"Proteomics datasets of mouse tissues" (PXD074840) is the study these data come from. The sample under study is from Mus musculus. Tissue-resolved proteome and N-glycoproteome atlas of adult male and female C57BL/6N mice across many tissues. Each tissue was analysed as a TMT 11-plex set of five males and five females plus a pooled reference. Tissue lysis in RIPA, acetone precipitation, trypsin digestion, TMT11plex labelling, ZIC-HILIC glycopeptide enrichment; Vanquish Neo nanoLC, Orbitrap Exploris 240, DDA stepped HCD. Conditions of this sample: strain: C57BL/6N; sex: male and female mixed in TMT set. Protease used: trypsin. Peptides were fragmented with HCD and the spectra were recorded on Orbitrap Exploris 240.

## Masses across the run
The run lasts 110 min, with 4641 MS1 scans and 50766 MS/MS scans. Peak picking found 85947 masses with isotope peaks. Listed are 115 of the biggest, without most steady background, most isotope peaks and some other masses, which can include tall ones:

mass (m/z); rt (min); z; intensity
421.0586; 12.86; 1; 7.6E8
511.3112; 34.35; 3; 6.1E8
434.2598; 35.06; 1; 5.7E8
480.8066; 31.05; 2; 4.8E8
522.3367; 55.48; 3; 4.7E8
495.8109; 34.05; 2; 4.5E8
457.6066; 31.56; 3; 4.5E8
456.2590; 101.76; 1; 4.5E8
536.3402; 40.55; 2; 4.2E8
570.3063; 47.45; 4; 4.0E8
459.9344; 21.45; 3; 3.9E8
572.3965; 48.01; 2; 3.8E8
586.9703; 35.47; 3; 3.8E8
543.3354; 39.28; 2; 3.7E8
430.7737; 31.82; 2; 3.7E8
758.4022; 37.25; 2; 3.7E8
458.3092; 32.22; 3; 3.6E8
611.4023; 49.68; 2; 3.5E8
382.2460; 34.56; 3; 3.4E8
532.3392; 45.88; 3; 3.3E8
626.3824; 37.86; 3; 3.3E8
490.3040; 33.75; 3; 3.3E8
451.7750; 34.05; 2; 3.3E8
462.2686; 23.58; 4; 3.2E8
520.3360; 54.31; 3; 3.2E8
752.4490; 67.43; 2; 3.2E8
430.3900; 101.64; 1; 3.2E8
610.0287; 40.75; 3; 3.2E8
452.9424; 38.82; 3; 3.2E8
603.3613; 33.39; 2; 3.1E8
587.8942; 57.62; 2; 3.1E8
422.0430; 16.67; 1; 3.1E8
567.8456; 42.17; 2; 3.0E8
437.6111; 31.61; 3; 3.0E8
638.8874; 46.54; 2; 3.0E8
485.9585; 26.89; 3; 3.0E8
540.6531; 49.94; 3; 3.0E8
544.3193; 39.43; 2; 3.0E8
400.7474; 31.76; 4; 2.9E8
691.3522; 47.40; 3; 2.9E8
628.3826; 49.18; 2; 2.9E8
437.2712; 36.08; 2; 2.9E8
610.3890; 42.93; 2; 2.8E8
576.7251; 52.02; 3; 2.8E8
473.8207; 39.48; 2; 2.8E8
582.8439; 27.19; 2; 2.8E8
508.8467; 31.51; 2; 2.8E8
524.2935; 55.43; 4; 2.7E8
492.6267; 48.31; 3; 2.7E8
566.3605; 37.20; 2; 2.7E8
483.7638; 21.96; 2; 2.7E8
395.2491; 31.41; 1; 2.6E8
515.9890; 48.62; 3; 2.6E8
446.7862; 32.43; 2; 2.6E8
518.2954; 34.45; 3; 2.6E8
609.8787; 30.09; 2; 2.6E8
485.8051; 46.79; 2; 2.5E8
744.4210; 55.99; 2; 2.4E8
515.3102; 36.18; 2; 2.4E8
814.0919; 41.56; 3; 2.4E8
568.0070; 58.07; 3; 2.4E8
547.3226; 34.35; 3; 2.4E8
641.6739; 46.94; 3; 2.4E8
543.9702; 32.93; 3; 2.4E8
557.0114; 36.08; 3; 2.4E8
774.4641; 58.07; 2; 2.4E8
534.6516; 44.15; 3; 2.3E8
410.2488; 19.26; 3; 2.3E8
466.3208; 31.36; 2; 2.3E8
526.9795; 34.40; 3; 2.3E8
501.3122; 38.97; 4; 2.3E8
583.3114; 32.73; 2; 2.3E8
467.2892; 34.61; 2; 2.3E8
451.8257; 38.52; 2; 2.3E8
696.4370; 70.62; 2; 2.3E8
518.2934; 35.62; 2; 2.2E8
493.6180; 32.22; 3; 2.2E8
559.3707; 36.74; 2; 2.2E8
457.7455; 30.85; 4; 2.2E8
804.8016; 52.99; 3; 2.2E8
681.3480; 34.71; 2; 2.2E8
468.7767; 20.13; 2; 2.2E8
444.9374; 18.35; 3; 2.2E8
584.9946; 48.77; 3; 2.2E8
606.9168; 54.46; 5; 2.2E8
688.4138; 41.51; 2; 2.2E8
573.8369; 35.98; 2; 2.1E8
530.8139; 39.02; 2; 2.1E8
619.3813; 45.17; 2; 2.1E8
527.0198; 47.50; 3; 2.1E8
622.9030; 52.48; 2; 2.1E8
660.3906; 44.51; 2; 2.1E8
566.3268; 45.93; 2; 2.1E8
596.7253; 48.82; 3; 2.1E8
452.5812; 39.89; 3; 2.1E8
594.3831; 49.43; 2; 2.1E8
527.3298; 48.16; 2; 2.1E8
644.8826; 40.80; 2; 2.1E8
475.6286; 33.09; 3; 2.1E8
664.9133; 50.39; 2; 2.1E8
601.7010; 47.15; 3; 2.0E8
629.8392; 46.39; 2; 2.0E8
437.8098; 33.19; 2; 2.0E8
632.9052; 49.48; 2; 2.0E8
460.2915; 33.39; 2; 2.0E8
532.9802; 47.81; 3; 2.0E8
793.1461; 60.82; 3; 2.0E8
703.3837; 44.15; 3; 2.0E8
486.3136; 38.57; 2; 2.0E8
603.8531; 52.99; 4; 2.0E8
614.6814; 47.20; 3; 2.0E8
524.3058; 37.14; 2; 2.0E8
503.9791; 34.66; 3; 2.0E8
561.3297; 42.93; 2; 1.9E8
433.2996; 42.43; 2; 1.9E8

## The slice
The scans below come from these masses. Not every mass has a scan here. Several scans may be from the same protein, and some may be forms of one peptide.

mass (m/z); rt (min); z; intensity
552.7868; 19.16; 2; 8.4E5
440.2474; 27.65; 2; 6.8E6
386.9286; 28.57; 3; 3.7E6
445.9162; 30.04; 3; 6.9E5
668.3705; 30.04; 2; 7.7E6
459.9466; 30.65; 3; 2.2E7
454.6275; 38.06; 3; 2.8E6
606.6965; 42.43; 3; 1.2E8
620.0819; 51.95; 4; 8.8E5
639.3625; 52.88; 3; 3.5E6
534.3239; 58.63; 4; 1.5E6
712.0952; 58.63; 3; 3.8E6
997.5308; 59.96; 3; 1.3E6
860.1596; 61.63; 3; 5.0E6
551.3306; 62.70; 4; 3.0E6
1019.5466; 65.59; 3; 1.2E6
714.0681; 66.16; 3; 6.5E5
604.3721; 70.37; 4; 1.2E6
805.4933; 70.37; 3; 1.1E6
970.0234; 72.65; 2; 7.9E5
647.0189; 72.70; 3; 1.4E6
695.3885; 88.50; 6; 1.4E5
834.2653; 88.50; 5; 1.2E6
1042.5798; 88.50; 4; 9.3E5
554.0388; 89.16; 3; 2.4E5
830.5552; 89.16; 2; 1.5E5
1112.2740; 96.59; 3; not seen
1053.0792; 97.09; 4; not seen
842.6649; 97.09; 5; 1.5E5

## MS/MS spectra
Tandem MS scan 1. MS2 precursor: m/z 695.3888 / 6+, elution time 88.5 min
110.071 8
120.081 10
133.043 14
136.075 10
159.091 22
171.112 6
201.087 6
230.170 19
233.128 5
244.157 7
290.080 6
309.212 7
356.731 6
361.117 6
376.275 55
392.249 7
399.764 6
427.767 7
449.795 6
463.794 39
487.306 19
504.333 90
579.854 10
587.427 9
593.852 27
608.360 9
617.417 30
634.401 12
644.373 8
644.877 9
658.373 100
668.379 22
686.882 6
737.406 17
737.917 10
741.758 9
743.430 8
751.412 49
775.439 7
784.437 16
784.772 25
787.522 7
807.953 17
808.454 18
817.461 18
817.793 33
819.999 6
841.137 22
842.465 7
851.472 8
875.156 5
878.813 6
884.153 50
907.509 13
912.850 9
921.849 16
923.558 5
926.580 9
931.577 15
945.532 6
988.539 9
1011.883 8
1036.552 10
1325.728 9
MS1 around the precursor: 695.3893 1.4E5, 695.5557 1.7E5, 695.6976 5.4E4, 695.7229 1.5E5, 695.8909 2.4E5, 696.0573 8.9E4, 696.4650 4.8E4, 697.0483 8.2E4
Fragment ions:
m/z 376.275: y1+ +K(tmt)
m/z 504.333: y2+ +Q
m/z 617.417: y3+ +I
m/z 309.212: y3++
m/z 787.522: y5+ +GL
m/z 931.577: y7+ +GS
m/z 587.427: b1+ +(tmt)-K(tmt)
m/z 399.764: b3++ +PN
m/z 926.580: b4+ +Q
m/z 463.794: b4++
m/z 593.852: b6++ +PY
m/z 658.373: b7++ +E
m/z 751.412: b8++ +W
m/z 807.953: b9++ +I
m/z 851.472: b10++ +S
m/z 784.437: b13+++ +YK(tmt)E
m/z 817.461: b14+++ +V
m/z 841.137: b15+++ +A
m/z 1325.728: b16++ +E
m/z 884.153: b16+++
m/z 921.849: b17+++ +L
m/z 945.532: b18+++ +A
m/z 988.539: b19+++ +E
m/z 487.306: y2-NH3+
m/z 244.157: y2-NH3++
m/z 842.465: b10-H2O++
m/z 171.112: int. VA
m/z 201.087: int. AE
m/z 290.080: int. EC(cam)
m/z 361.117: int. AEC(cam)
m/z 608.360: int. SYK(tmt)
m/z 737.406: int. SYK(tmt)E
m/z 133.043: imm. C(cam)
m/z 136.075: imm. Y
m/z 159.091: imm. W
m/z 230.170: tag ion
m/z 784.772: b13+++ isotope
m/z 808.454: b9++ isotope
m/z 817.793: b14+++ isotope
Call: (tmt)-K(tmt)PNQPYEWISYK(tmt)EVAELAEC(cam)IGSGLIQK(tmt) (confidence 0.99)
Source protein: Long-chain-fatty-acid--CoA ligase 1 (Acsl1, P41216)

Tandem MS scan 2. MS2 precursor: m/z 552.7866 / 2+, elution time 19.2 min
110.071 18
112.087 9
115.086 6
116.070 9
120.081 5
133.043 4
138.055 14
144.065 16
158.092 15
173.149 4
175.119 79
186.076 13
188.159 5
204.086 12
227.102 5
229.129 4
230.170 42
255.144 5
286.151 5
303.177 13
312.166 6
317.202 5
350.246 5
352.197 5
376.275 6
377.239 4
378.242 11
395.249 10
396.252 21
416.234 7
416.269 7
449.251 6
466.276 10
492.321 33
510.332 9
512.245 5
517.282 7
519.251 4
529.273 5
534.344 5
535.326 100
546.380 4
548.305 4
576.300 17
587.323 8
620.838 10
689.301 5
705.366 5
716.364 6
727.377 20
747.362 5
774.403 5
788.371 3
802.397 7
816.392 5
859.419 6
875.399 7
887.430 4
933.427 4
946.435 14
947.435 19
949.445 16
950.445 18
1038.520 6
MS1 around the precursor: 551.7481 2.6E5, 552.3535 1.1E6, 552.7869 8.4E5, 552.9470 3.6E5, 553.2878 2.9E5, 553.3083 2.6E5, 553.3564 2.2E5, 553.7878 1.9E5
Fragment ions:
m/z 175.119: y1+ +R
m/z 303.177: y3+ +GA
m/z 529.273: y5+ +PE
m/z 689.301: y6+ +C(cam)
m/z 788.371: y7+ +V
m/z 317.202: b1+ +(tmt)-S
m/z 416.269: b2+ +V
m/z 576.300: b3+ +C(cam)
m/z 802.397: b5+ +PE
m/z 859.419: b6+ +G
m/z 158.092: y1-NH3+
m/z 229.129: y2-NH3+
m/z 286.151: y3-NH3+
m/z 512.245: y5-NH3+
m/z 548.305: a3+
m/z 774.403: a5+
m/z 112.087: imm. R-NH3
m/z 133.043: imm. C(cam)
m/z 230.170: tag ion
Call: (tmt)-SVC(cam)PEGAR (confidence 0.99)
Source protein: Epidermal growth factor receptor kinase substrate 8 (Eps8, Q08509)

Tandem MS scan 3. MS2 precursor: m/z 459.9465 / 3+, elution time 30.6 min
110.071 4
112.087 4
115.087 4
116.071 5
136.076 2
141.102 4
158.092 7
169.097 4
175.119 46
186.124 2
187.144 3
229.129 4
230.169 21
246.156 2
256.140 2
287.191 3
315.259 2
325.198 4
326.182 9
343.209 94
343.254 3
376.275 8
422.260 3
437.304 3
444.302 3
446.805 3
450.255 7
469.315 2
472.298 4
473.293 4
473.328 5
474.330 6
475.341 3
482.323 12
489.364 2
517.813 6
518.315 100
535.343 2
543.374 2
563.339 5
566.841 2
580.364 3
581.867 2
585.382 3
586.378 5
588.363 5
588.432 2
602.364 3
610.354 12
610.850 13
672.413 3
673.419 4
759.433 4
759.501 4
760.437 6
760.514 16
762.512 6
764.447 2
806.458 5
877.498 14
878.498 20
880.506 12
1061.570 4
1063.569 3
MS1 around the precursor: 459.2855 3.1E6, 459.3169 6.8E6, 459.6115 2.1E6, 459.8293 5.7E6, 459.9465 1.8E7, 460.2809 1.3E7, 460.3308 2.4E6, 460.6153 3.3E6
Fragment ions:
m/z 175.119: y1+ +R
m/z 246.156: y2+ +A
m/z 343.209: y3+ +P
m/z 287.191: b1+ +(tmt)-G
m/z 450.255: b2+ +Y
m/z 563.339: b3+ +L
m/z 518.315: b5++ +K(tmt)D
m/z 566.841: b6++ +P
m/z 602.364: b7++ +A
m/z 158.092: y1-NH3+
m/z 229.129: y2-NH3+
m/z 325.198: y3-H2O+
m/z 326.182: y3-NH3+
m/z 422.260: a2+
m/z 535.343: a3+
m/z 141.102: int. PA-CO
m/z 169.097: int. PA
m/z 473.293: int. K(tmt)D
m/z 586.378: int. LK(tmt)D
m/z 112.087: imm. R-NH3
m/z 136.076: imm. Y
m/z 230.169: tag ion
Call: (tmt)-GYLK(tmt)DPAR (confidence 0.98)
Source protein: Long-chain-fatty-acid--CoA ligase 1 (Acsl1, P41216)

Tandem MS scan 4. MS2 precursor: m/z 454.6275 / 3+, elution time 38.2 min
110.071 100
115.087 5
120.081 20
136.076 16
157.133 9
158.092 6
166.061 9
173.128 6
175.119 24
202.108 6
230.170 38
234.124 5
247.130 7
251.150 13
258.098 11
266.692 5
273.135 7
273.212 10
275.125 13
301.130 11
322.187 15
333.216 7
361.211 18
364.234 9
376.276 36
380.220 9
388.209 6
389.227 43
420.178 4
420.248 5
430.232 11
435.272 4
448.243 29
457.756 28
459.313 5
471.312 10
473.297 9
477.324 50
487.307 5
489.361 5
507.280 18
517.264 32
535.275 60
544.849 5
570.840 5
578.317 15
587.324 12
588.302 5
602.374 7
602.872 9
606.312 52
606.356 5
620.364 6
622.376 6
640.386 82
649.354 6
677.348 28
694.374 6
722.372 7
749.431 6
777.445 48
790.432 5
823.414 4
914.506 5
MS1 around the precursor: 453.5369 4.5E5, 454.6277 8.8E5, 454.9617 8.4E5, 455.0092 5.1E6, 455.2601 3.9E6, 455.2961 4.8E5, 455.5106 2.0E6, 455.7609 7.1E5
Fragment ions:
m/z 175.119: y1+ +R
m/z 471.312: b5++
m/z 544.849: b6++ +F
m/z 158.092: y1-NH3+
m/z 120.081: imm. F
m/z 230.170: tag ion
Call: (tmt)-SK(tmt)VPAFVR (confidence 0.40)
Source protein: Phosphatidylinositol transfer protein beta isoform (Pitpnb, P53811), if the peptide is right
Probably co-isolated: (tmt)-MSSAALIHHYTK(tmt) [z=4] - y1+ 376.276, b2+ 448.243, y2+ 477.324, b3+ 535.275, b4+ 606.312, y3+ 640.386, b5+ 677.348, y4+ 777.445, b6+ 790.432, y5+ 914.506

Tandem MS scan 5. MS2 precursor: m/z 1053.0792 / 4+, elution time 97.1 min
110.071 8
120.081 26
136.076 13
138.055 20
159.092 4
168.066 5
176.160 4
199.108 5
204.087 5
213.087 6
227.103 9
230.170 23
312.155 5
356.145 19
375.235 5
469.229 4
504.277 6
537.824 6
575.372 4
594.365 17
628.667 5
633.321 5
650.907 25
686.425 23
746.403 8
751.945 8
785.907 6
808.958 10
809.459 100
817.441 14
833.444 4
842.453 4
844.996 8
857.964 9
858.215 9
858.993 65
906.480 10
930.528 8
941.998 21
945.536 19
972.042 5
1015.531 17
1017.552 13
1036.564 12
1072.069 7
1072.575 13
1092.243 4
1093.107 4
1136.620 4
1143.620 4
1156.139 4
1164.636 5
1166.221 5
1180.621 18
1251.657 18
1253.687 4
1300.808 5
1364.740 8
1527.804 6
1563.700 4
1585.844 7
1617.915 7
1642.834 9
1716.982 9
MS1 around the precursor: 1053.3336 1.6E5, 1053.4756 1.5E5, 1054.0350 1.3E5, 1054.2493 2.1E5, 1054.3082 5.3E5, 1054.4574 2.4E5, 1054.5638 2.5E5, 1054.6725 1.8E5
Fragment ions:
m/z 575.372: y3+ +AQK(tmt)
m/z 945.536: y6+ +PSW
m/z 1585.844: y12+
m/z 785.907: b13++
m/z 842.453: b14++ +L
m/z 906.480: b15++ +Q
m/z 941.998: b16++ +A
m/z 1015.531: b17++ +F
m/z 1072.069: b18++ +L
m/z 1143.620: b9-NH3+
m/z 833.444: b14-H2O++
m/z 110.071: imm. H
m/z 120.081: imm. F
m/z 159.092: imm. W
m/z 230.170: tag ion
m/z 1072.575: b18++ isotope
Call: (tmt)-SEAVAQVFVHGESLQAFLIAVVVPDVESLPSWAQK(tmt) (confidence 0.90)
Source protein: Long-chain-fatty-acid--CoA ligase 1 (Acsl1, P41216)

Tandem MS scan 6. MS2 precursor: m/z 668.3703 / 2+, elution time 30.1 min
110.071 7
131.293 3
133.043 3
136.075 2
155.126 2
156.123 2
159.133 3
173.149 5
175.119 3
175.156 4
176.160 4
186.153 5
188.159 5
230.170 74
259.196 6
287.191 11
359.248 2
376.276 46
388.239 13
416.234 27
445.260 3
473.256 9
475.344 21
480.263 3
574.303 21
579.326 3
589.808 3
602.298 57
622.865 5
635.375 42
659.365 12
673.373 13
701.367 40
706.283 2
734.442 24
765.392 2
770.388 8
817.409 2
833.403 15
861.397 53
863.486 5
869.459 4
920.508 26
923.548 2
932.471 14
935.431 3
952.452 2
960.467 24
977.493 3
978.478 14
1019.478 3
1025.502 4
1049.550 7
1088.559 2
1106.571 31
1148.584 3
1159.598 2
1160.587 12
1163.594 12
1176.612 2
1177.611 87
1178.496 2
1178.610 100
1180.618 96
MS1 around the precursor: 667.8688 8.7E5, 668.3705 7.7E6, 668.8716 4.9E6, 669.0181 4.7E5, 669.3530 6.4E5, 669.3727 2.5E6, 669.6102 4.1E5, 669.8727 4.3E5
Fragment ions:
m/z 376.276: y1+ +K(tmt)
m/z 475.344: y2+ +V
m/z 635.375: y3+ +C(cam)
m/z 734.442: y4+ +V
m/z 863.486: y5+ +E
m/z 920.508: y6+ +G
m/z 1049.550: y7+ +E
m/z 287.191: b1+ +(tmt)-G
m/z 416.234: b2+ +E
m/z 473.256: b3+ +G
m/z 602.298: b4+ +E
m/z 701.367: b5+ +V
m/z 861.397: b6+ +C(cam)
m/z 960.467: b7+ +V
m/z 359.248: y1-NH3+
m/z 259.196: a1+
m/z 388.239: a2+
m/z 445.260: a3+
m/z 574.303: a4+
m/z 673.373: a5+
m/z 833.403: a6+
m/z 932.471: a7+
m/z 659.365: p-H2O++
m/z 133.043: imm. C(cam)
m/z 230.170: tag ion
Call: (tmt)-GEGEVC(cam)VK(tmt) (confidence 0.99)
Source protein: Long-chain-fatty-acid--CoA ligase 1 (Acsl1, P41216)

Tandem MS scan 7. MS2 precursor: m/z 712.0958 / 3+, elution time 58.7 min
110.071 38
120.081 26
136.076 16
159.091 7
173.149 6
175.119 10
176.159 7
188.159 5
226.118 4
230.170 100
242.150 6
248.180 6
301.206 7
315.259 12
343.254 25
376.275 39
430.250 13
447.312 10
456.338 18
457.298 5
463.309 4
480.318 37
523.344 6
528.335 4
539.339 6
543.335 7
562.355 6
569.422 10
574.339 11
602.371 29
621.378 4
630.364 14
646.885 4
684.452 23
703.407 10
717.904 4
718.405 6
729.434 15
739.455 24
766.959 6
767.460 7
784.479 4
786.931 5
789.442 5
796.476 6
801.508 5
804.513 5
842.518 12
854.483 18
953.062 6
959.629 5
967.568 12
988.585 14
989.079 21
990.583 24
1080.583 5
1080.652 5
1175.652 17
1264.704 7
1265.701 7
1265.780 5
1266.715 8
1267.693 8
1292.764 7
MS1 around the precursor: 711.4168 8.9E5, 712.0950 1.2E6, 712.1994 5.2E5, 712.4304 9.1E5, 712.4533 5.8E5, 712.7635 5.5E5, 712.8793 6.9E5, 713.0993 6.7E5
Fragment ions:
m/z 376.275: y1+ +K(tmt)
m/z 602.371: y3+ +PE
m/z 959.629: y4+ +K(tmt)
m/z 480.318: y4++
m/z 1292.764: y7+ +FAD
m/z 646.885: y7++
m/z 796.476: y10++ +SVI
m/z 301.206: b1+ +(tmt)-A
m/z 430.250: b2+ +E
m/z 543.335: b3+ +L
m/z 630.364: b4+ +S
m/z 729.434: b5+ +V
m/z 842.518: b6+ +I
m/z 1175.652: b9+ +FAD
m/z 766.959: b10++ +K(tmt)
m/z 120.081: imm. F
m/z 230.170: tag ion
m/z 767.460: b10++ isotope
Call: (tmt)-AELSVIFADK(tmt)PEK(tmt) (confidence 0.99)
Source protein: Long-chain-fatty-acid--CoA ligase 1 (Acsl1, P41216)

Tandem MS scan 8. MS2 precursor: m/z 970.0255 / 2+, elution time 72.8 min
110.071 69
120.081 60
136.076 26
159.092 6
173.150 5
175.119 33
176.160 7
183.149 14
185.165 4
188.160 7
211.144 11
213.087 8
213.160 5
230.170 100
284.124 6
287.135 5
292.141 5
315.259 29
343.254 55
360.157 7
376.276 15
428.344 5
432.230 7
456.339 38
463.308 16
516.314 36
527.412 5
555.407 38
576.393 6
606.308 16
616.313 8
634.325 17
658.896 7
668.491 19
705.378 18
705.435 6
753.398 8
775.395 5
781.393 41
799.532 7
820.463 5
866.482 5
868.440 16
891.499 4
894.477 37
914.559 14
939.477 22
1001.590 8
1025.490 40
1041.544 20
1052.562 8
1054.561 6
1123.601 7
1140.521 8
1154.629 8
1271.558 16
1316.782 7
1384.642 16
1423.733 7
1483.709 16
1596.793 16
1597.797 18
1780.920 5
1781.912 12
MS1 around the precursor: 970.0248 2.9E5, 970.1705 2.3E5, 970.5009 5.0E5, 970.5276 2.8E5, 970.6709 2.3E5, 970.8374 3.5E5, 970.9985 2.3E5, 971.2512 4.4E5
Fragment ions:
m/z 175.119: y1+ +R
m/z 516.314: y4+ +LVE
m/z 775.395: y7+ +GSD
m/z 1025.490: y9+ +SY
m/z 1140.521: y10+ +D
m/z 1271.558: y11+ +M
m/z 1384.642: y12+ +I
m/z 1483.709: y13+ +V
m/z 1596.793: y14+ +I
m/z 343.254: b1+ +(tmt)-I
m/z 456.339: b2+ +I
m/z 555.407: b3+ +V
m/z 668.491: b4+ +I
m/z 799.532: b5+ +M
m/z 914.559: b6+ +D
m/z 1001.590: b7+ +S
m/z 1423.733: b11+
m/z 287.135: y2-NH3+
m/z 315.259: a1+
m/z 428.344: a2+
m/z 527.412: a3+
m/z 185.165: int. IV-CO
m/z 213.160: int. IV
m/z 360.157: int. IMD
m/z 136.076: imm. Y
m/z 230.170: tag ion
m/z 1597.797: y14+ isotope
Call: (tmt)-IIVIMDSYGSDLVER (confidence 0.99)
Source protein: Long-chain-fatty-acid--CoA ligase 1 (Acsl1, P41216)
Probably co-isolated: (tmt)-SDTTFLFLVGQDDHNWK(tmt)SEFYADEISK(tmt) [z=4] - y1+ 376.276, b2+ 432.230, y2+ 463.308, y3+ 576.393, b4+ 634.325, y4+ 705.435, b5+ 781.393, y5+ 820.463, y6+ 891.499, b6+ 894.477, b7+ 1041.544, y7+ 1054.561, b8+ 1154.629

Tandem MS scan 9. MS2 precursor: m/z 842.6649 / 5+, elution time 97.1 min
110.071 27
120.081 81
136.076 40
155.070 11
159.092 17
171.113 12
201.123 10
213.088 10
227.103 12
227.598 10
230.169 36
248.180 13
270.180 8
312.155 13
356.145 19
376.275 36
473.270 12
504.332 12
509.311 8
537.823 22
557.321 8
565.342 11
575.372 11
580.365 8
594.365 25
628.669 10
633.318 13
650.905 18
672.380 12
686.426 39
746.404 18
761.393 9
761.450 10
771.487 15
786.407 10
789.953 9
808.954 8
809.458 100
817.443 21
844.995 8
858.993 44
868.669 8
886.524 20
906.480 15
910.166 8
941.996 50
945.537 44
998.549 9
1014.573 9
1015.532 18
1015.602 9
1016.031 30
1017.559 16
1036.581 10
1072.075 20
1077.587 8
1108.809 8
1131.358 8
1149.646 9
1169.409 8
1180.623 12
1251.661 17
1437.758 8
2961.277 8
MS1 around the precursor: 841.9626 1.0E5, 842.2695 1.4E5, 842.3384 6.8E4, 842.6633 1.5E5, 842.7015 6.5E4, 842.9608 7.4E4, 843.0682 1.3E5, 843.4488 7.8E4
Same neutral mass as scan 5, in a different charge state and at about the same time. Recurring here: that scan's b15++, b16++, b17++, b18++, y3+ and y6+.
Fragment ions:
m/z 376.275: y1+ +K(tmt)
m/z 504.332: y2+ +Q
m/z 575.372: y3+ +A
m/z 761.450: y4+ +W
m/z 945.537: y6+ +PS
m/z 473.270: y6++
m/z 906.480: b15++
m/z 941.996: b16++ +A
m/z 1015.532: b17++ +F
m/z 1072.075: b18++ +L
m/z 270.180: int. AVV
m/z 312.155: int. VPD
m/z 110.071: imm. H
m/z 120.081: imm. F
m/z 159.092: imm. W
m/z 230.169: tag ion
m/z 1016.031: b17++ isotope
Call: (tmt)-SEAVAQVFVHGESLQAFLIAVVVPDVESLPSWAQK(tmt) (confidence 0.90)
Source protein: Long-chain-fatty-acid--CoA ligase 1 (Acsl1, P41216)

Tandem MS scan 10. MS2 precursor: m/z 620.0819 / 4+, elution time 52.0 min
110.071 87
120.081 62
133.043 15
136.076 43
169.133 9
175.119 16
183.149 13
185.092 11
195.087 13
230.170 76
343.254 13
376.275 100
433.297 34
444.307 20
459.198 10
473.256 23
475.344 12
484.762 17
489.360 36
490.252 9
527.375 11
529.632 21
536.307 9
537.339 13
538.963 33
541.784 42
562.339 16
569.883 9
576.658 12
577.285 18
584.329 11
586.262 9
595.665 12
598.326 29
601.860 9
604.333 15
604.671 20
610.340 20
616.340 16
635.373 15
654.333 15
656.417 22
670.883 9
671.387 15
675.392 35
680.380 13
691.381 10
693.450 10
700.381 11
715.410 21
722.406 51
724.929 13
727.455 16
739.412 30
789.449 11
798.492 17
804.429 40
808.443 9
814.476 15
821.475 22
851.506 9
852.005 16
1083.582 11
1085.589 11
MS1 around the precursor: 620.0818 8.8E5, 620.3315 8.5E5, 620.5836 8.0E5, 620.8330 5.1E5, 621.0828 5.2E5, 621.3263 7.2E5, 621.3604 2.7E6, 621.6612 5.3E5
Fragment ions:
m/z 376.275: y1+ +K(tmt)
m/z 489.360: y2+ +I
m/z 693.450: y4+ +GF
m/z 484.762: b7++
m/z 541.784: b8++ +N
m/z 598.326: b9++ +I
m/z 110.071: imm. H
m/z 120.081: imm. F
m/z 133.043: imm. C(cam)
m/z 230.170: tag ion
Call: (tmt)-GAMITHQNIINDC(cam)SGFIK(tmt) (confidence 0.90)
Source protein: Long-chain-fatty-acid--CoA ligase 1 (Acsl1, P41216)

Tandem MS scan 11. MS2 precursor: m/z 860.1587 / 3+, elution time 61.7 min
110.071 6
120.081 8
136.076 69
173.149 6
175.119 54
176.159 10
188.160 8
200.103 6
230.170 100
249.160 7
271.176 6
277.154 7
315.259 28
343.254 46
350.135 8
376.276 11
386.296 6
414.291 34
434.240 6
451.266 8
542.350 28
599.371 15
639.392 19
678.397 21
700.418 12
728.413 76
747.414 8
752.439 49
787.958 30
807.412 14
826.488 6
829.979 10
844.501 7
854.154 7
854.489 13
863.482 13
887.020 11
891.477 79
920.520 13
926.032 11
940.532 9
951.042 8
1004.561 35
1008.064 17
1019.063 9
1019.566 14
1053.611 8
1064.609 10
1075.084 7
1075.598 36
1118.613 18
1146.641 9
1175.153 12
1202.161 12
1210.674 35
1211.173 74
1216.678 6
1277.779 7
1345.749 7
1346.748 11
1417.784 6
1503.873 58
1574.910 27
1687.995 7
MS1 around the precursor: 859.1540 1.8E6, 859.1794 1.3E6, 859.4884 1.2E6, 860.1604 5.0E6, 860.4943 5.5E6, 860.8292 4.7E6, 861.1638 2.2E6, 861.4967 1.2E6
Fragment ions:
m/z 175.119: y1+ +R
m/z 451.266: y3+ +YL
m/z 678.397: y5+ +NI
m/z 920.520: y7+ +IE
m/z 1277.779: y8+ +K(tmt)
m/z 639.392: y8++
m/z 1503.873: y10+ +PE
m/z 752.439: y10++
m/z 1574.910: y11+ +A
m/z 787.958: y11++
m/z 1687.995: y12+ +I
m/z 844.501: y12++
m/z 926.032: y13++ +Y
m/z 1019.063: y15++ +GE
m/z 1118.613: y17++ +AQ
m/z 343.254: b1+ +(tmt)-L
m/z 414.291: b2+ +A
m/z 542.350: b3+ +Q
m/z 599.371: b4+ +G
m/z 728.413: b5+ +E
m/z 891.477: b6+ +Y
m/z 1004.561: b7+ +I
m/z 1075.598: b8+ +A
m/z 829.979: b11++ +PEK(tmt)
m/z 951.042: b13++ +IE
m/z 1008.064: b14++ +N
m/z 1064.609: b15++ +I
m/z 271.176: y2-NH3+
m/z 434.240: y3-NH3+
m/z 315.259: a1+
m/z 386.296: a2+
m/z 700.418: a5+
m/z 863.482: a6+
m/z 854.154: p-H2O+++
m/z 854.489: p-NH3+++
m/z 200.103: int. AQ
m/z 249.160: int. YI-CO
m/z 277.154: int. YI
m/z 350.135: int. GEY
m/z 826.488: int. PEK(tmt)IE
m/z 940.532: int. PEK(tmt)IEN
m/z 136.076: imm. Y
m/z 230.170: tag ion
m/z 1019.566: y15++ isotope
Call: (tmt)-LAQGEYIAPEK(tmt)IENIYLR (confidence 0.99)
Source protein: Long-chain-fatty-acid--CoA ligase 1 (Acsl1, P41216)

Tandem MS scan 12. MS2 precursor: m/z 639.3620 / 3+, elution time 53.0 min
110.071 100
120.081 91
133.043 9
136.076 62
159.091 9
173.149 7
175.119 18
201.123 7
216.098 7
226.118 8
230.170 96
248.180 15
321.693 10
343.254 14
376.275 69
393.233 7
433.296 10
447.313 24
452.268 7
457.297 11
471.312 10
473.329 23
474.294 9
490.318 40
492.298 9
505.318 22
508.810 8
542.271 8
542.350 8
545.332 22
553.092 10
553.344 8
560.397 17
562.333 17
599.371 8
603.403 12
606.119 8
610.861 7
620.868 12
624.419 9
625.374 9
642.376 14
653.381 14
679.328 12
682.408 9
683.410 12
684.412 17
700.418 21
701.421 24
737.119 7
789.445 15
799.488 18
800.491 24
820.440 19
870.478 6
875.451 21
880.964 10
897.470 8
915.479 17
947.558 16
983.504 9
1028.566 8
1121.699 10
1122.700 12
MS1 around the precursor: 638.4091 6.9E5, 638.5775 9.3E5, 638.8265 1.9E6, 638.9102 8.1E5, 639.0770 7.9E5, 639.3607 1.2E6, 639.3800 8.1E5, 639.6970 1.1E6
Fragment ions:
m/z 376.275: y1+ +K(tmt)
m/z 505.318: y2+ +E
m/z 321.693: y3++ +H
m/z 789.445: y4+ +F
m/z 474.294: b2+ +(tmt)-MI
m/z 545.332: b3+ +A
m/z 915.479: b7+
m/z 1028.566: b8+ +L
m/z 492.298: y6-H2O++
m/z 897.470: b7-H2O+
m/z 110.071: imm. H
m/z 120.081: imm. F
m/z 230.170: tag ion
Call: (tmt)-MIAPEGSLVFHEK(tmt) (confidence 0.98)
Source protein: Phosphatidylinositol transfer protein beta isoform (Pitpnb, P53811)
Probably co-isolated: (tmt)-LQAGTVFVNTYNK(tmt) [z=3] - b2+ 471.312, y2+ 490.318, b3+ 542.350, b4+ 599.371, y3+ 653.381, b5+ 700.418, b6+ 799.488

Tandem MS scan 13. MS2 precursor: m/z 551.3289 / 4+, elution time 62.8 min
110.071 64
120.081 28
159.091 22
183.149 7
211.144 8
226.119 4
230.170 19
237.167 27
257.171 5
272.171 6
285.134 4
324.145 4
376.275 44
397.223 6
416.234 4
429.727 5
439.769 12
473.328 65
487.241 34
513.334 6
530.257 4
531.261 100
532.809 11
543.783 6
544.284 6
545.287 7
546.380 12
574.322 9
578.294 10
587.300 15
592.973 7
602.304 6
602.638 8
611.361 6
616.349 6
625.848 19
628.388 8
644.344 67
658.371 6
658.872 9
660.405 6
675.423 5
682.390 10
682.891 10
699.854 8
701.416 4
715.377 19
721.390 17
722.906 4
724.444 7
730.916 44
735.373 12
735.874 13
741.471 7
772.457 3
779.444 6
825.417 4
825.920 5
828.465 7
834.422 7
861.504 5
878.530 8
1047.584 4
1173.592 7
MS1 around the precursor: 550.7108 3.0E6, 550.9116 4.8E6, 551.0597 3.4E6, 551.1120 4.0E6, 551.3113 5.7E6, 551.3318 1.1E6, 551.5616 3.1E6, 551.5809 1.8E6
Fragment ions:
m/z 376.275: y1+ +K(tmt)
m/z 513.334: y2+ +H
m/z 257.171: y2++
m/z 660.405: y3+ +F
m/z 545.287: b3+ +(tmt)-NNS
m/z 658.371: b4+ +L
m/z 658.872: b7++ +WDK(tmt)
m/z 772.457: int. LWDK(tmt)
m/z 110.071: imm. H
m/z 120.081: imm. F
m/z 159.091: imm. W
m/z 230.170: tag ion
Call: (tmt)-NNSLWDK(tmt)LIFHK(tmt) (confidence 0.99)
Source protein: Long-chain-fatty-acid--CoA ligase 1 (Acsl1, P41216)
Probably co-isolated: (tmt)-EGDLPPLWWHIVTRPR [z=4] - y2+ 272.171, b2+ 416.234, b3+ 531.261, y5+ 628.388, b4+ 644.344, y6+ 741.471, y7+ 878.530

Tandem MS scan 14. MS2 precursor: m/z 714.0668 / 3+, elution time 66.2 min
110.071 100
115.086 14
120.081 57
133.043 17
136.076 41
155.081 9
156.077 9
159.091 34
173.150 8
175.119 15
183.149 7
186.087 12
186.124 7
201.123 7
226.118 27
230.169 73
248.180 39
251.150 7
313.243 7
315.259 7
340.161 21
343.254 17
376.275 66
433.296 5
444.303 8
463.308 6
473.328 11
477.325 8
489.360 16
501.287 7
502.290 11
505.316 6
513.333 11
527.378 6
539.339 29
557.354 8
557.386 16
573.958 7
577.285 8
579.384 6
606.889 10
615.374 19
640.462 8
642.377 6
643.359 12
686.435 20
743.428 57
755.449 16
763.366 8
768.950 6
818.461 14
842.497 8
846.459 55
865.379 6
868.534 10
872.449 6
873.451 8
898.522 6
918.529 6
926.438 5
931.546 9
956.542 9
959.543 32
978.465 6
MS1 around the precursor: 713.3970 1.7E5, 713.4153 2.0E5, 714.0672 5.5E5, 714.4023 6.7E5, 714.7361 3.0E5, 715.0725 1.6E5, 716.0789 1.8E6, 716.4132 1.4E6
Fragment ions:
m/z 376.275: y1+ +K(tmt)
m/z 539.339: y2+ +Y
m/z 743.428: y4+ +GF
m/z 842.497: y5+ +V
m/z 956.542: y6+ +N
m/z 343.254: b1+ +(tmt)-I
m/z 444.303: b2+ +T
m/z 557.386: b3+ +L
m/z 686.435: b4+ +E
m/z 846.459: b5+ +C(cam)
m/z 959.543: b6+ +L
m/z 315.259: a1+
m/z 818.461: a5+
m/z 931.546: a6+
m/z 340.161: int. PQN
m/z 120.081: imm. F
m/z 133.043: imm. C(cam)
m/z 136.076: imm. Y
m/z 230.169: tag ion
Call: (tmt)-ITLEC(cam)LPQNVGFYK(tmt) (confidence 0.99)
Source protein: Glucosamine 6-phosphate N-acetyltransferase (Gnpnat1, Q9JK38)

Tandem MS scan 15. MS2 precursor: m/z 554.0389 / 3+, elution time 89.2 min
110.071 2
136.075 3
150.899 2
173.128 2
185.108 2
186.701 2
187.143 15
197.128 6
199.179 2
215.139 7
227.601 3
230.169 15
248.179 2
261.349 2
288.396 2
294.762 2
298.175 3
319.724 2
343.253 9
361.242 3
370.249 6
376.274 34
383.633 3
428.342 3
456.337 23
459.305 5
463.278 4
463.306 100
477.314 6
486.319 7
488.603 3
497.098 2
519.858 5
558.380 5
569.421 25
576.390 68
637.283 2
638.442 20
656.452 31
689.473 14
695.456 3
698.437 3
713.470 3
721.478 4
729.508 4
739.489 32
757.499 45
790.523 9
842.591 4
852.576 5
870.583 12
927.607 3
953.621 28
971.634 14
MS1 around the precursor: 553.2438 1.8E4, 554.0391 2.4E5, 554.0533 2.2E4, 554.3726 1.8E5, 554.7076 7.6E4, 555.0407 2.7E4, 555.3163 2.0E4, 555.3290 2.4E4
Fragment ions:
m/z 376.274: y1+ +K(tmt)
m/z 463.306: y2+ +S
m/z 576.390: y3+ +L
m/z 689.473: y4+ +L
m/z 790.523: y5+ +T
m/z 343.253: b1+ +(tmt)-L
m/z 456.337: b2+ +L
m/z 569.421: b3+ +L
m/z 656.452: b4+ +S
m/z 757.499: b5+ +T
m/z 870.583: b6+ +L
m/z 971.634: b7+ +T
m/z 558.380: y3-H2O+
m/z 638.442: b4-H2O+
m/z 739.489: b5-H2O+
m/z 852.576: b6-H2O+
m/z 953.621: b7-H2O+
m/z 428.342: a2+
m/z 729.508: a5+
m/z 842.591: a6+
m/z 187.143: int. TL-CO
m/z 197.128: int. TL-H2O
m/z 215.139: int. TL
m/z 230.169: tag ion
Call: (tmt)-LLLSTLTLLSK(tmt) (confidence 0.99)
Source protein: Glucosamine 6-phosphate N-acetyltransferase (Gnpnat1, Q9JK38)

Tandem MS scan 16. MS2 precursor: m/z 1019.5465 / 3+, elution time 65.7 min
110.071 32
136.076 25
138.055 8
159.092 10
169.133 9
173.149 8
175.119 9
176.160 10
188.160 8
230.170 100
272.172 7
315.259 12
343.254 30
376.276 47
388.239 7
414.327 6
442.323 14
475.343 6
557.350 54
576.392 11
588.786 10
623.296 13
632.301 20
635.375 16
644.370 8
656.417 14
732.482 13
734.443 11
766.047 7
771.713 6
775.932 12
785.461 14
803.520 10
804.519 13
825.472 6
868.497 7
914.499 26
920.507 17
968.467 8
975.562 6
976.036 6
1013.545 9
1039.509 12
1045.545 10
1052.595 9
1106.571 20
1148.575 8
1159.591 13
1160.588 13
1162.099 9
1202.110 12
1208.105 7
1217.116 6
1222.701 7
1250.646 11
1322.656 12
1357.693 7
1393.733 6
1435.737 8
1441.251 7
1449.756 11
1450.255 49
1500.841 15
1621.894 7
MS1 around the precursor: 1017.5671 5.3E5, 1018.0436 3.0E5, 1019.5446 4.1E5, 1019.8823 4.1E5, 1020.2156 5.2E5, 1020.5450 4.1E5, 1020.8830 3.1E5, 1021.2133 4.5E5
Relative to scan 6, this peptide measures about 1720.89 Da heavier. Recurring here: that scan's y1+, y2+, y3+, y4+ and y6+.
Fragment ions:
m/z 376.276: y1+ +K(tmt)
m/z 475.343: y2+ +V
m/z 635.375: y3+ +C(cam)
m/z 734.443: y4+ +V
m/z 920.507: y6+ +GE
m/z 1106.571: y8+ +GE
m/z 775.932: y10++ +SK(tmt)
m/z 1621.894: y11+ +A
m/z 1250.646: y18++
m/z 1357.693: y20++ +VD
m/z 343.254: b1+ +(tmt)-L
m/z 442.323: b2+ +V
m/z 557.350: b3+ +D
m/z 656.417: b4+ +V
m/z 785.461: b5+ +E
m/z 914.499: b6+ +E
m/z 1045.545: b7+ +M
m/z 1159.591: b8+ +N
m/z 1322.656: b9+ +Y
m/z 1435.737: b10+ +L
m/z 976.036: b13++ +ASK(tmt)
m/z 1162.099: b17++
m/z 315.259: a1+
m/z 414.327: a2+
m/z 1013.545: p-H2O+++
m/z 136.076: imm. Y
m/z 230.170: tag ion
m/z 1160.588: b8+ isotope
Call: (tmt)-LVDVEEMNYLASK(tmt)GEGEVC(cam)VK(tmt) (confidence 0.99)
Source protein: Long-chain-fatty-acid--CoA ligase 1 (Acsl1, P41216)

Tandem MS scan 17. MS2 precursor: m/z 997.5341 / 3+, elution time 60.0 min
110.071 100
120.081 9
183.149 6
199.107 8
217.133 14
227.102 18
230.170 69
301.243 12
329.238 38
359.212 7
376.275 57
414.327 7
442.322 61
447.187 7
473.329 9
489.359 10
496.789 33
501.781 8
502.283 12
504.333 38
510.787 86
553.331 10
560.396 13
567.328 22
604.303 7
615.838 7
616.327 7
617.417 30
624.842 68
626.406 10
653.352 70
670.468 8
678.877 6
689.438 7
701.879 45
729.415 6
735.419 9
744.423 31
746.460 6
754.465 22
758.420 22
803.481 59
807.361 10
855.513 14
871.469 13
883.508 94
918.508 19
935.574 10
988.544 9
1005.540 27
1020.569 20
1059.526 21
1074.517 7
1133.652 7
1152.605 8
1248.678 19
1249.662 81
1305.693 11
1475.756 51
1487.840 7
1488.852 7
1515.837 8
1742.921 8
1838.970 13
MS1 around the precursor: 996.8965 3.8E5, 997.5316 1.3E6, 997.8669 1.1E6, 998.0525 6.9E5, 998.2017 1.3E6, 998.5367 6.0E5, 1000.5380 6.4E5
Fragment ions: nothing assigned
Call: no reliable match
Several fragments fit a peptide of similar m/z: (tmt)-GSQGGLSQDFVEALK(tmt) [z=2] - y1+ 376.275, y2+ 489.359, b3+ 502.283, y3+ 560.396, b5+ 616.327, y4+ 689.438, y6+ 935.574, b9+ 1059.526

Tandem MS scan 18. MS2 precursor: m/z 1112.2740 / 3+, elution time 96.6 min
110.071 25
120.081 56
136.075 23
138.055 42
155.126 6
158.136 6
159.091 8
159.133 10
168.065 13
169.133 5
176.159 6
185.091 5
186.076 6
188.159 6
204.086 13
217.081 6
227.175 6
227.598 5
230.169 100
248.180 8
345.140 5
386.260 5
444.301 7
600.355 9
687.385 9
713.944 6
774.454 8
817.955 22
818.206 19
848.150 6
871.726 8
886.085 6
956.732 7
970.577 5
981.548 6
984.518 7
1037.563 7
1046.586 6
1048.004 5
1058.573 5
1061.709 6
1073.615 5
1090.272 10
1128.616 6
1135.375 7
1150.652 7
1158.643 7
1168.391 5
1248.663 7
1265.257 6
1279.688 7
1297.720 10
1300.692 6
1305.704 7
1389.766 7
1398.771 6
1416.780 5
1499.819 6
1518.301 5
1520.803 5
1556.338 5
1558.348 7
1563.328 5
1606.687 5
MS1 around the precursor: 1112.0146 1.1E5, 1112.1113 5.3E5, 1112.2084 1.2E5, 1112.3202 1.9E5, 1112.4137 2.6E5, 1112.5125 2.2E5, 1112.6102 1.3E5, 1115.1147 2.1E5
Fragment ions:
m/z 1150.652: y7+
m/z 1297.720: y8+ +F
m/z 1398.771: y9+ +T
m/z 1499.819: y10+ +T
m/z 444.301: b2+ +(tmt)-TL
m/z 970.577: b7+
m/z 1158.643: b9+ +MG
m/z 1305.704: b10+ +F
m/z 120.081: imm. F
m/z 136.075: imm. Y
m/z 159.091: imm. W
m/z 230.169: tag ion
Call: (tmt)-TLPTNTLMGFGAFAALTTFWYATRPK(tmt) (confidence 0.90)
Source protein: Long-chain-fatty-acid--CoA ligase 1 (Acsl1, P41216)

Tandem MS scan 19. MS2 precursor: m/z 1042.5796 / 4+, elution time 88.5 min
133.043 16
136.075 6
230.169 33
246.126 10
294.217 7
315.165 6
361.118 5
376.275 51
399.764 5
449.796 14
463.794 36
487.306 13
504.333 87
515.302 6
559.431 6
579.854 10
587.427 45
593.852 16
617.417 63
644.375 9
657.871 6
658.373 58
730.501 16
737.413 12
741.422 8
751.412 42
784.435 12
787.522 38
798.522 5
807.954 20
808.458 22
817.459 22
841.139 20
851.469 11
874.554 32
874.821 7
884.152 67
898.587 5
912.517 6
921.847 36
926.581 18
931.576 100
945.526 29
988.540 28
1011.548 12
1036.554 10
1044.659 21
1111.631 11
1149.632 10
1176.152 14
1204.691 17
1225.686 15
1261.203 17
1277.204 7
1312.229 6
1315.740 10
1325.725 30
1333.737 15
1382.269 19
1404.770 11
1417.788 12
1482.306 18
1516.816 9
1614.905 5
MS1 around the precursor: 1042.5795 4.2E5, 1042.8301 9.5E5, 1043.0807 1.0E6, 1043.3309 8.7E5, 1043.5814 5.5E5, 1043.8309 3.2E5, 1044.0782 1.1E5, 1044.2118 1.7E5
Same neutral mass as scan 1, at another charge and at about the same time. The peaks in common include scan 1's b17+++, b18+++, b19+++, y1+, y2+, y3+, y5+ and y7+.
Fragment ions:
m/z 376.275: y1+ +K(tmt)
m/z 504.333: y2+ +Q
m/z 617.417: y3+ +I
m/z 730.501: y4+ +L
m/z 787.522: y5+ +G
m/z 874.554: y6+ +S
m/z 931.576: y7+ +G
m/z 1044.659: y8+ +I
m/z 1204.691: y9+ +C(cam)
m/z 1333.737: y10+ +E
m/z 1404.770: y11+ +A
m/z 1277.204: y19++
m/z 587.427: b1+ +(tmt)-K(tmt)
m/z 294.217: b1++
m/z 798.522: b3+ +PN
m/z 399.764: b3++
m/z 926.581: b4+ +Q
m/z 463.794: b4++
m/z 593.852: b6++ +PY
m/z 1315.740: b7+ +E
m/z 658.373: b7++
m/z 751.412: b8++ +W
m/z 1614.905: b9+ +I
m/z 807.954: b9++
m/z 851.469: b10++ +S
m/z 1111.631: b12++ +YK(tmt)
m/z 741.422: b12+++
m/z 1176.152: b13++ +E
m/z 784.435: b13+++
m/z 1225.686: b14++ +V
m/z 817.459: b14+++
m/z 1261.203: b15++ +A
m/z 841.139: b15+++
m/z 1325.725: b16++ +E
m/z 884.152: b16+++
m/z 1382.269: b17++ +L
m/z 921.847: b17+++
m/z 1417.788: b18++ +A
m/z 945.526: b18+++
m/z 1482.306: b19++ +E
m/z 988.540: b19+++
m/z 487.306: y2-NH3+
m/z 559.431: a1+
m/z 898.587: a4+
m/z 315.165: int. IGSG
m/z 361.118: int. AEC(cam)
m/z 133.043: imm. C(cam)
m/z 136.075: imm. Y
m/z 230.169: tag ion
m/z 808.458: b9++ isotope
Call: (tmt)-K(tmt)PNQPYEWISYK(tmt)EVAELAEC(cam)IGSGLIQK(tmt) (confidence 0.99)
Source protein: Long-chain-fatty-acid--CoA ligase 1 (Acsl1, P41216)

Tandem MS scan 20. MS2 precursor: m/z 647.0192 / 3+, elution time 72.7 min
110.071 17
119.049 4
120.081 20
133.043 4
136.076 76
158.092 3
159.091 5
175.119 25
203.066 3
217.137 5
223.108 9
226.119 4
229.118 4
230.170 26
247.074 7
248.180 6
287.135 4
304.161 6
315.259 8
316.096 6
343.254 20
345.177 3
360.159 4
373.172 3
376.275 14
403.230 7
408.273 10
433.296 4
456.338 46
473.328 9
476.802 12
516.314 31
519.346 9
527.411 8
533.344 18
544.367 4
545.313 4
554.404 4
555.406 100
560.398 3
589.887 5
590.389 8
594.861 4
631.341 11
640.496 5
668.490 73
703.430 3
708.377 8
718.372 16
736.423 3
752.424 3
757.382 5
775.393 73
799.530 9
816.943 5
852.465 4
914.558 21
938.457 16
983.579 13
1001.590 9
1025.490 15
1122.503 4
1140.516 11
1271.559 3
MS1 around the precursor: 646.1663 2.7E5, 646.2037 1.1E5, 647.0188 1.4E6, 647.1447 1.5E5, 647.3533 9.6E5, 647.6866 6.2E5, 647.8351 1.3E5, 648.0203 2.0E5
Same neutral mass as scan 8, at another charge and at about the same time. Recurring here: scan 8's b6+, b7+, y1+, y4+, y7+, y9+, y10+ and y11+.
Fragment ions:
m/z 175.119: y1+ +R
m/z 304.161: y2+ +E
m/z 403.230: y3+ +V
m/z 516.314: y4+ +L
m/z 631.341: y5+ +D
m/z 718.372: y6+ +S
m/z 775.393: y7+ +G
m/z 938.457: y8+ +Y
m/z 1025.490: y9+ +S
m/z 1140.516: y10+ +D
m/z 1271.559: y11+ +M
m/z 343.254: b1+ +(tmt)-I
m/z 456.338: b2+ +I
m/z 555.406: b3+ +V
m/z 668.490: b4+ +I
m/z 799.530: b5+ +M
m/z 914.558: b6+ +D
m/z 1001.590: b7+ +S
m/z 158.092: y1-NH3+
m/z 287.135: y2-NH3+
m/z 757.382: y7-H2O+
m/z 1122.503: y10-H2O+
m/z 983.579: b7-H2O+
m/z 315.259: a1+
m/z 527.411: a3+
m/z 640.496: a4+
m/z 203.066: int. DS
m/z 229.118: int. DL
m/z 247.074: int. MD
m/z 360.159: int. IMD
m/z 373.172: int. GSDL
m/z 136.076: imm. Y
m/z 230.170: tag ion
Call: (tmt)-IIVIMDSYGSDLVER (confidence 0.99)
Source protein: Long-chain-fatty-acid--CoA ligase 1 (Acsl1, P41216)

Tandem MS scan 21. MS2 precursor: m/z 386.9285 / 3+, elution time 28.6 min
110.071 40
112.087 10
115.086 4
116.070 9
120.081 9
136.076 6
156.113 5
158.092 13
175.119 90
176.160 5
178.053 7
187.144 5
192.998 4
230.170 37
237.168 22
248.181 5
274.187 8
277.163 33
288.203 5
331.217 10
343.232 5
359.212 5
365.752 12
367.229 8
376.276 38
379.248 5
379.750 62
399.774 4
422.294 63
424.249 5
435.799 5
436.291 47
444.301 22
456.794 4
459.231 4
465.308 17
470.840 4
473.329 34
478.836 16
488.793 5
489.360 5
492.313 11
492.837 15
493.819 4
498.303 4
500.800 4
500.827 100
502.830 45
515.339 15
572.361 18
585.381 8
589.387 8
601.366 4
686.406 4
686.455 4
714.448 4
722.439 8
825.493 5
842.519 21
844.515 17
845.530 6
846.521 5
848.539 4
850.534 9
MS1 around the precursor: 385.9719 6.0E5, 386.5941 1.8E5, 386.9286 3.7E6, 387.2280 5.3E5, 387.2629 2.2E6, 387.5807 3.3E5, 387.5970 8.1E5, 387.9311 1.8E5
Fragment ions:
m/z 175.119: y1+ +R
m/z 288.203: y2+ +L
m/z 515.339: y5+ +VAG
m/z 572.361: y6+ +G
m/z 436.291: b5++
m/z 492.837: b6++ +L
m/z 158.092: y1-NH3+
m/z 498.303: y5-NH3+
m/z 112.087: imm. R-NH3
m/z 230.170: tag ion
Call: (tmt)-K(tmt)GVAGLR (confidence 0.90)
Source protein: E3 ubiquitin-protein ligase RNF146 (Rnf146, Q9CZW6)

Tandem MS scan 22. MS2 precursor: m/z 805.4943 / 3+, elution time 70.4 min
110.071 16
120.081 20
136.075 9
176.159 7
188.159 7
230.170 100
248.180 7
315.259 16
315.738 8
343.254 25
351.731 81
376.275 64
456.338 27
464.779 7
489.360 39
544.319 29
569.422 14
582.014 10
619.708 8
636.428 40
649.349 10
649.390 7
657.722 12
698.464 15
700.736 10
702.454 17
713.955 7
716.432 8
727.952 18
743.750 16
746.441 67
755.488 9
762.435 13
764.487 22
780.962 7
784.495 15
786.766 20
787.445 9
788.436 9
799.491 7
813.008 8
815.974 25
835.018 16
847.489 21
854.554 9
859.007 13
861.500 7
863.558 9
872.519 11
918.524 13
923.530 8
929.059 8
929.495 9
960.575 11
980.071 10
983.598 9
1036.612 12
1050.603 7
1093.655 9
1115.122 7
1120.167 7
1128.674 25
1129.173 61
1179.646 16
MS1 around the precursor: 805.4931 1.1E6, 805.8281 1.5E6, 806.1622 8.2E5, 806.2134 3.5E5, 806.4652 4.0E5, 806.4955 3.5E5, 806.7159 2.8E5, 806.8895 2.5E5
Fragment ions:
m/z 376.275: y1+ +K(tmt)
m/z 489.360: y2+ +L
m/z 649.390: y3+ +C(cam)
m/z 746.441: y4+ +P
m/z 847.489: y5+ +T
m/z 960.575: y6+ +L
m/z 780.962: y9++ +ENK(tmt)
m/z 859.007: y11++ +GV
m/z 923.530: y12++ +E
m/z 980.071: y13++ +L
m/z 1036.612: y14++ +L
m/z 343.254: b1+ +(tmt)-L
m/z 456.338: b2+ +L
m/z 569.422: b3+ +L
m/z 698.464: b4+ +E
m/z 755.488: b5+ +G
m/z 854.554: b6+ +V
m/z 983.598: b7+ +E
m/z 727.952: b9++ +NK(tmt)
m/z 784.495: b10++ +L
m/z 835.018: b11++ +T
m/z 315.259: a1+
m/z 799.491: p-H2O+++
m/z 230.170: tag ion
Call: (tmt)-LLLEGVENK(tmt)LTPC(cam)LK(tmt) (confidence 0.99)
Source protein: Long-chain-fatty-acid--CoA ligase 1 (Acsl1, P41216)

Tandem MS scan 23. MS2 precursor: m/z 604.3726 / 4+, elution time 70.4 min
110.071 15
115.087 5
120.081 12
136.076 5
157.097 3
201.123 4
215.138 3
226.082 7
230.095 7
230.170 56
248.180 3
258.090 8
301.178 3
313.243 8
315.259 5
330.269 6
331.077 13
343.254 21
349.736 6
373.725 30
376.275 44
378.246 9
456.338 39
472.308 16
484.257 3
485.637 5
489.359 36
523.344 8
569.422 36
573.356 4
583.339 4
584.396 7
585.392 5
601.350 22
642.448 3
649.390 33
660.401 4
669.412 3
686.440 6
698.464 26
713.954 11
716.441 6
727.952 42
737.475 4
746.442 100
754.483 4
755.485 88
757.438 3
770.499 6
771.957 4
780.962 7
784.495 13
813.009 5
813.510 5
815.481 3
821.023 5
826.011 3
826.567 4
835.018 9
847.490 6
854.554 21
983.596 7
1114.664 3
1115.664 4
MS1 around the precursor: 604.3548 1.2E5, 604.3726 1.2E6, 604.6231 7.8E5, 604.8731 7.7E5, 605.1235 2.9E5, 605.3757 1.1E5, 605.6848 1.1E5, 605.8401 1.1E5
Same neutral mass as scan 22, at another charge and at about the same time. Recurring here: that scan's b10++, b11++, y1+, y2+, y3+, y4+, y5+ and y9++.
Fragment ions:
m/z 376.275: y1+ +K(tmt)
m/z 489.359: y2+ +L
m/z 649.390: y3+ +C(cam)
m/z 746.442: y4+ +P
m/z 373.725: y4++
m/z 847.490: y5+ +T
m/z 716.441: y8++ +NK(tmt)L
m/z 780.962: y9++ +E
m/z 343.254: b1+ +(tmt)-L
m/z 456.338: b2+ +L
m/z 569.422: b3+ +L
m/z 698.464: b4+ +E
m/z 755.485: b5+ +G
m/z 854.554: b6+ +V
m/z 983.596: b7+ +E
m/z 727.952: b9++ +NK(tmt)
m/z 784.495: b10++ +L
m/z 835.018: b11++ +T
m/z 771.957: y9-H2O++
m/z 737.475: b5-H2O+
m/z 826.011: b11-H2O++
m/z 315.259: a1+
m/z 157.097: int. GV
m/z 215.138: int. LT
m/z 230.095: int. PC(cam)-CO
m/z 258.090: int. PC(cam)
m/z 472.308: int. NK(tmt)
m/z 583.339: int. ENK(tmt)-H2O
m/z 585.392: int. NK(tmt)L
m/z 601.350: int. ENK(tmt)
m/z 686.440: int. NK(tmt)LT
m/z 230.170: tag ion
Call: (tmt)-LLLEGVENK(tmt)LTPC(cam)LK(tmt) (confidence 0.99)
Source protein: Long-chain-fatty-acid--CoA ligase 1 (Acsl1, P41216)

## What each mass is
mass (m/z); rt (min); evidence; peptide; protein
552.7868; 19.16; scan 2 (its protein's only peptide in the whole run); (tmt)-SVC(cam)PEGAR; Eps8 (rests on one peptide)
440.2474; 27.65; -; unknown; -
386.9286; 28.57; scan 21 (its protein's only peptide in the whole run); (tmt)-K(tmt)GVAGLR; Rnf146 (rests on one peptide)
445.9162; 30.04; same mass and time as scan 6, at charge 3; (tmt)-GEGEVC(cam)VK(tmt); Acsl1
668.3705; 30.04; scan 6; (tmt)-GEGEVC(cam)VK(tmt); Acsl1
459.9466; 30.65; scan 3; (tmt)-GYLK(tmt)DPAR; Acsl1
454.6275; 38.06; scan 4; (tmt)-SK(tmt)VPAFVR (only a guess); Pitpnb, if the peptide is right
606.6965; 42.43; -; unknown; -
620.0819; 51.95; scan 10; (tmt)-GAMITHQNIINDC(cam)SGFIK(tmt); Acsl1
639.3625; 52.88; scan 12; (tmt)-MIAPEGSLVFHEK(tmt); Pitpnb
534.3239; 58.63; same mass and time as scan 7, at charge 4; (tmt)-AELSVIFADK(tmt)PEK(tmt); Acsl1
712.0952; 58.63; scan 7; (tmt)-AELSVIFADK(tmt)PEK(tmt); Acsl1
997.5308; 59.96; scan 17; unknown; -
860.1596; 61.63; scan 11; (tmt)-LAQGEYIAPEK(tmt)IENIYLR; Acsl1
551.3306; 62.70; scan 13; (tmt)-NNSLWDK(tmt)LIFHK(tmt); Acsl1
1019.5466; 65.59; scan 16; (tmt)-LVDVEEMNYLASK(tmt)GEGEVC(cam)VK(tmt); Acsl1
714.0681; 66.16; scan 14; (tmt)-ITLEC(cam)LPQNVGFYK(tmt); Gnpnat1
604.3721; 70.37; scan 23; (tmt)-LLLEGVENK(tmt)LTPC(cam)LK(tmt); Acsl1
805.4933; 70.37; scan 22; (tmt)-LLLEGVENK(tmt)LTPC(cam)LK(tmt); Acsl1
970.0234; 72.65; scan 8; (tmt)-IIVIMDSYGSDLVER; Acsl1
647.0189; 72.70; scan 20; (tmt)-IIVIMDSYGSDLVER; Acsl1
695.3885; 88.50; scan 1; (tmt)-K(tmt)PNQPYEWISYK(tmt)EVAELAEC(cam)IGSGLIQK(tmt); Acsl1
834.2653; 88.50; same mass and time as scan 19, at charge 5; (tmt)-K(tmt)PNQPYEWISYK(tmt)EVAELAEC(cam)IGSGLIQK(tmt); Acsl1
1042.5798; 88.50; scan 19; (tmt)-K(tmt)PNQPYEWISYK(tmt)EVAELAEC(cam)IGSGLIQK(tmt); Acsl1
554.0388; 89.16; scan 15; (tmt)-LLLSTLTLLSK(tmt); Gnpnat1
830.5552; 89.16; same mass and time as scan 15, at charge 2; (tmt)-LLLSTLTLLSK(tmt); Gnpnat1
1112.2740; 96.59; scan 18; (tmt)-TLPTNTLMGFGAFAALTTFWYATRPK(tmt); Acsl1
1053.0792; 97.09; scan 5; (tmt)-SEAVAQVFVHGESLQAFLIAVVVPDVESLPSWAQK(tmt); Acsl1
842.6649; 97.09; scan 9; (tmt)-SEAVAQVFVHGESLQAFLIAVVVPDVESLPSWAQK(tmt); Acsl1

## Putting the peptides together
- Scans 1, 3, 5, 6, 7, 8, 9, 10, 11, 13, 16, 18, 19, 20, 22 and 23: 12 peptides of Long-chain-fatty-acid--CoA ligase 1 (Acsl1, P41216). These scans cover residues 24-49, 114-141, 194-206, 209-238, 286-303, 409-420, 492-512, 519-526 and 563-615 of its 699 residues.
- Scans 14 and 15: 2 peptides of Glucosamine 6-phosphate N-acetyltransferase (Gnpnat1, Q9JK38). These scans cover residues 136-146 and 153-166 of its 184 residues.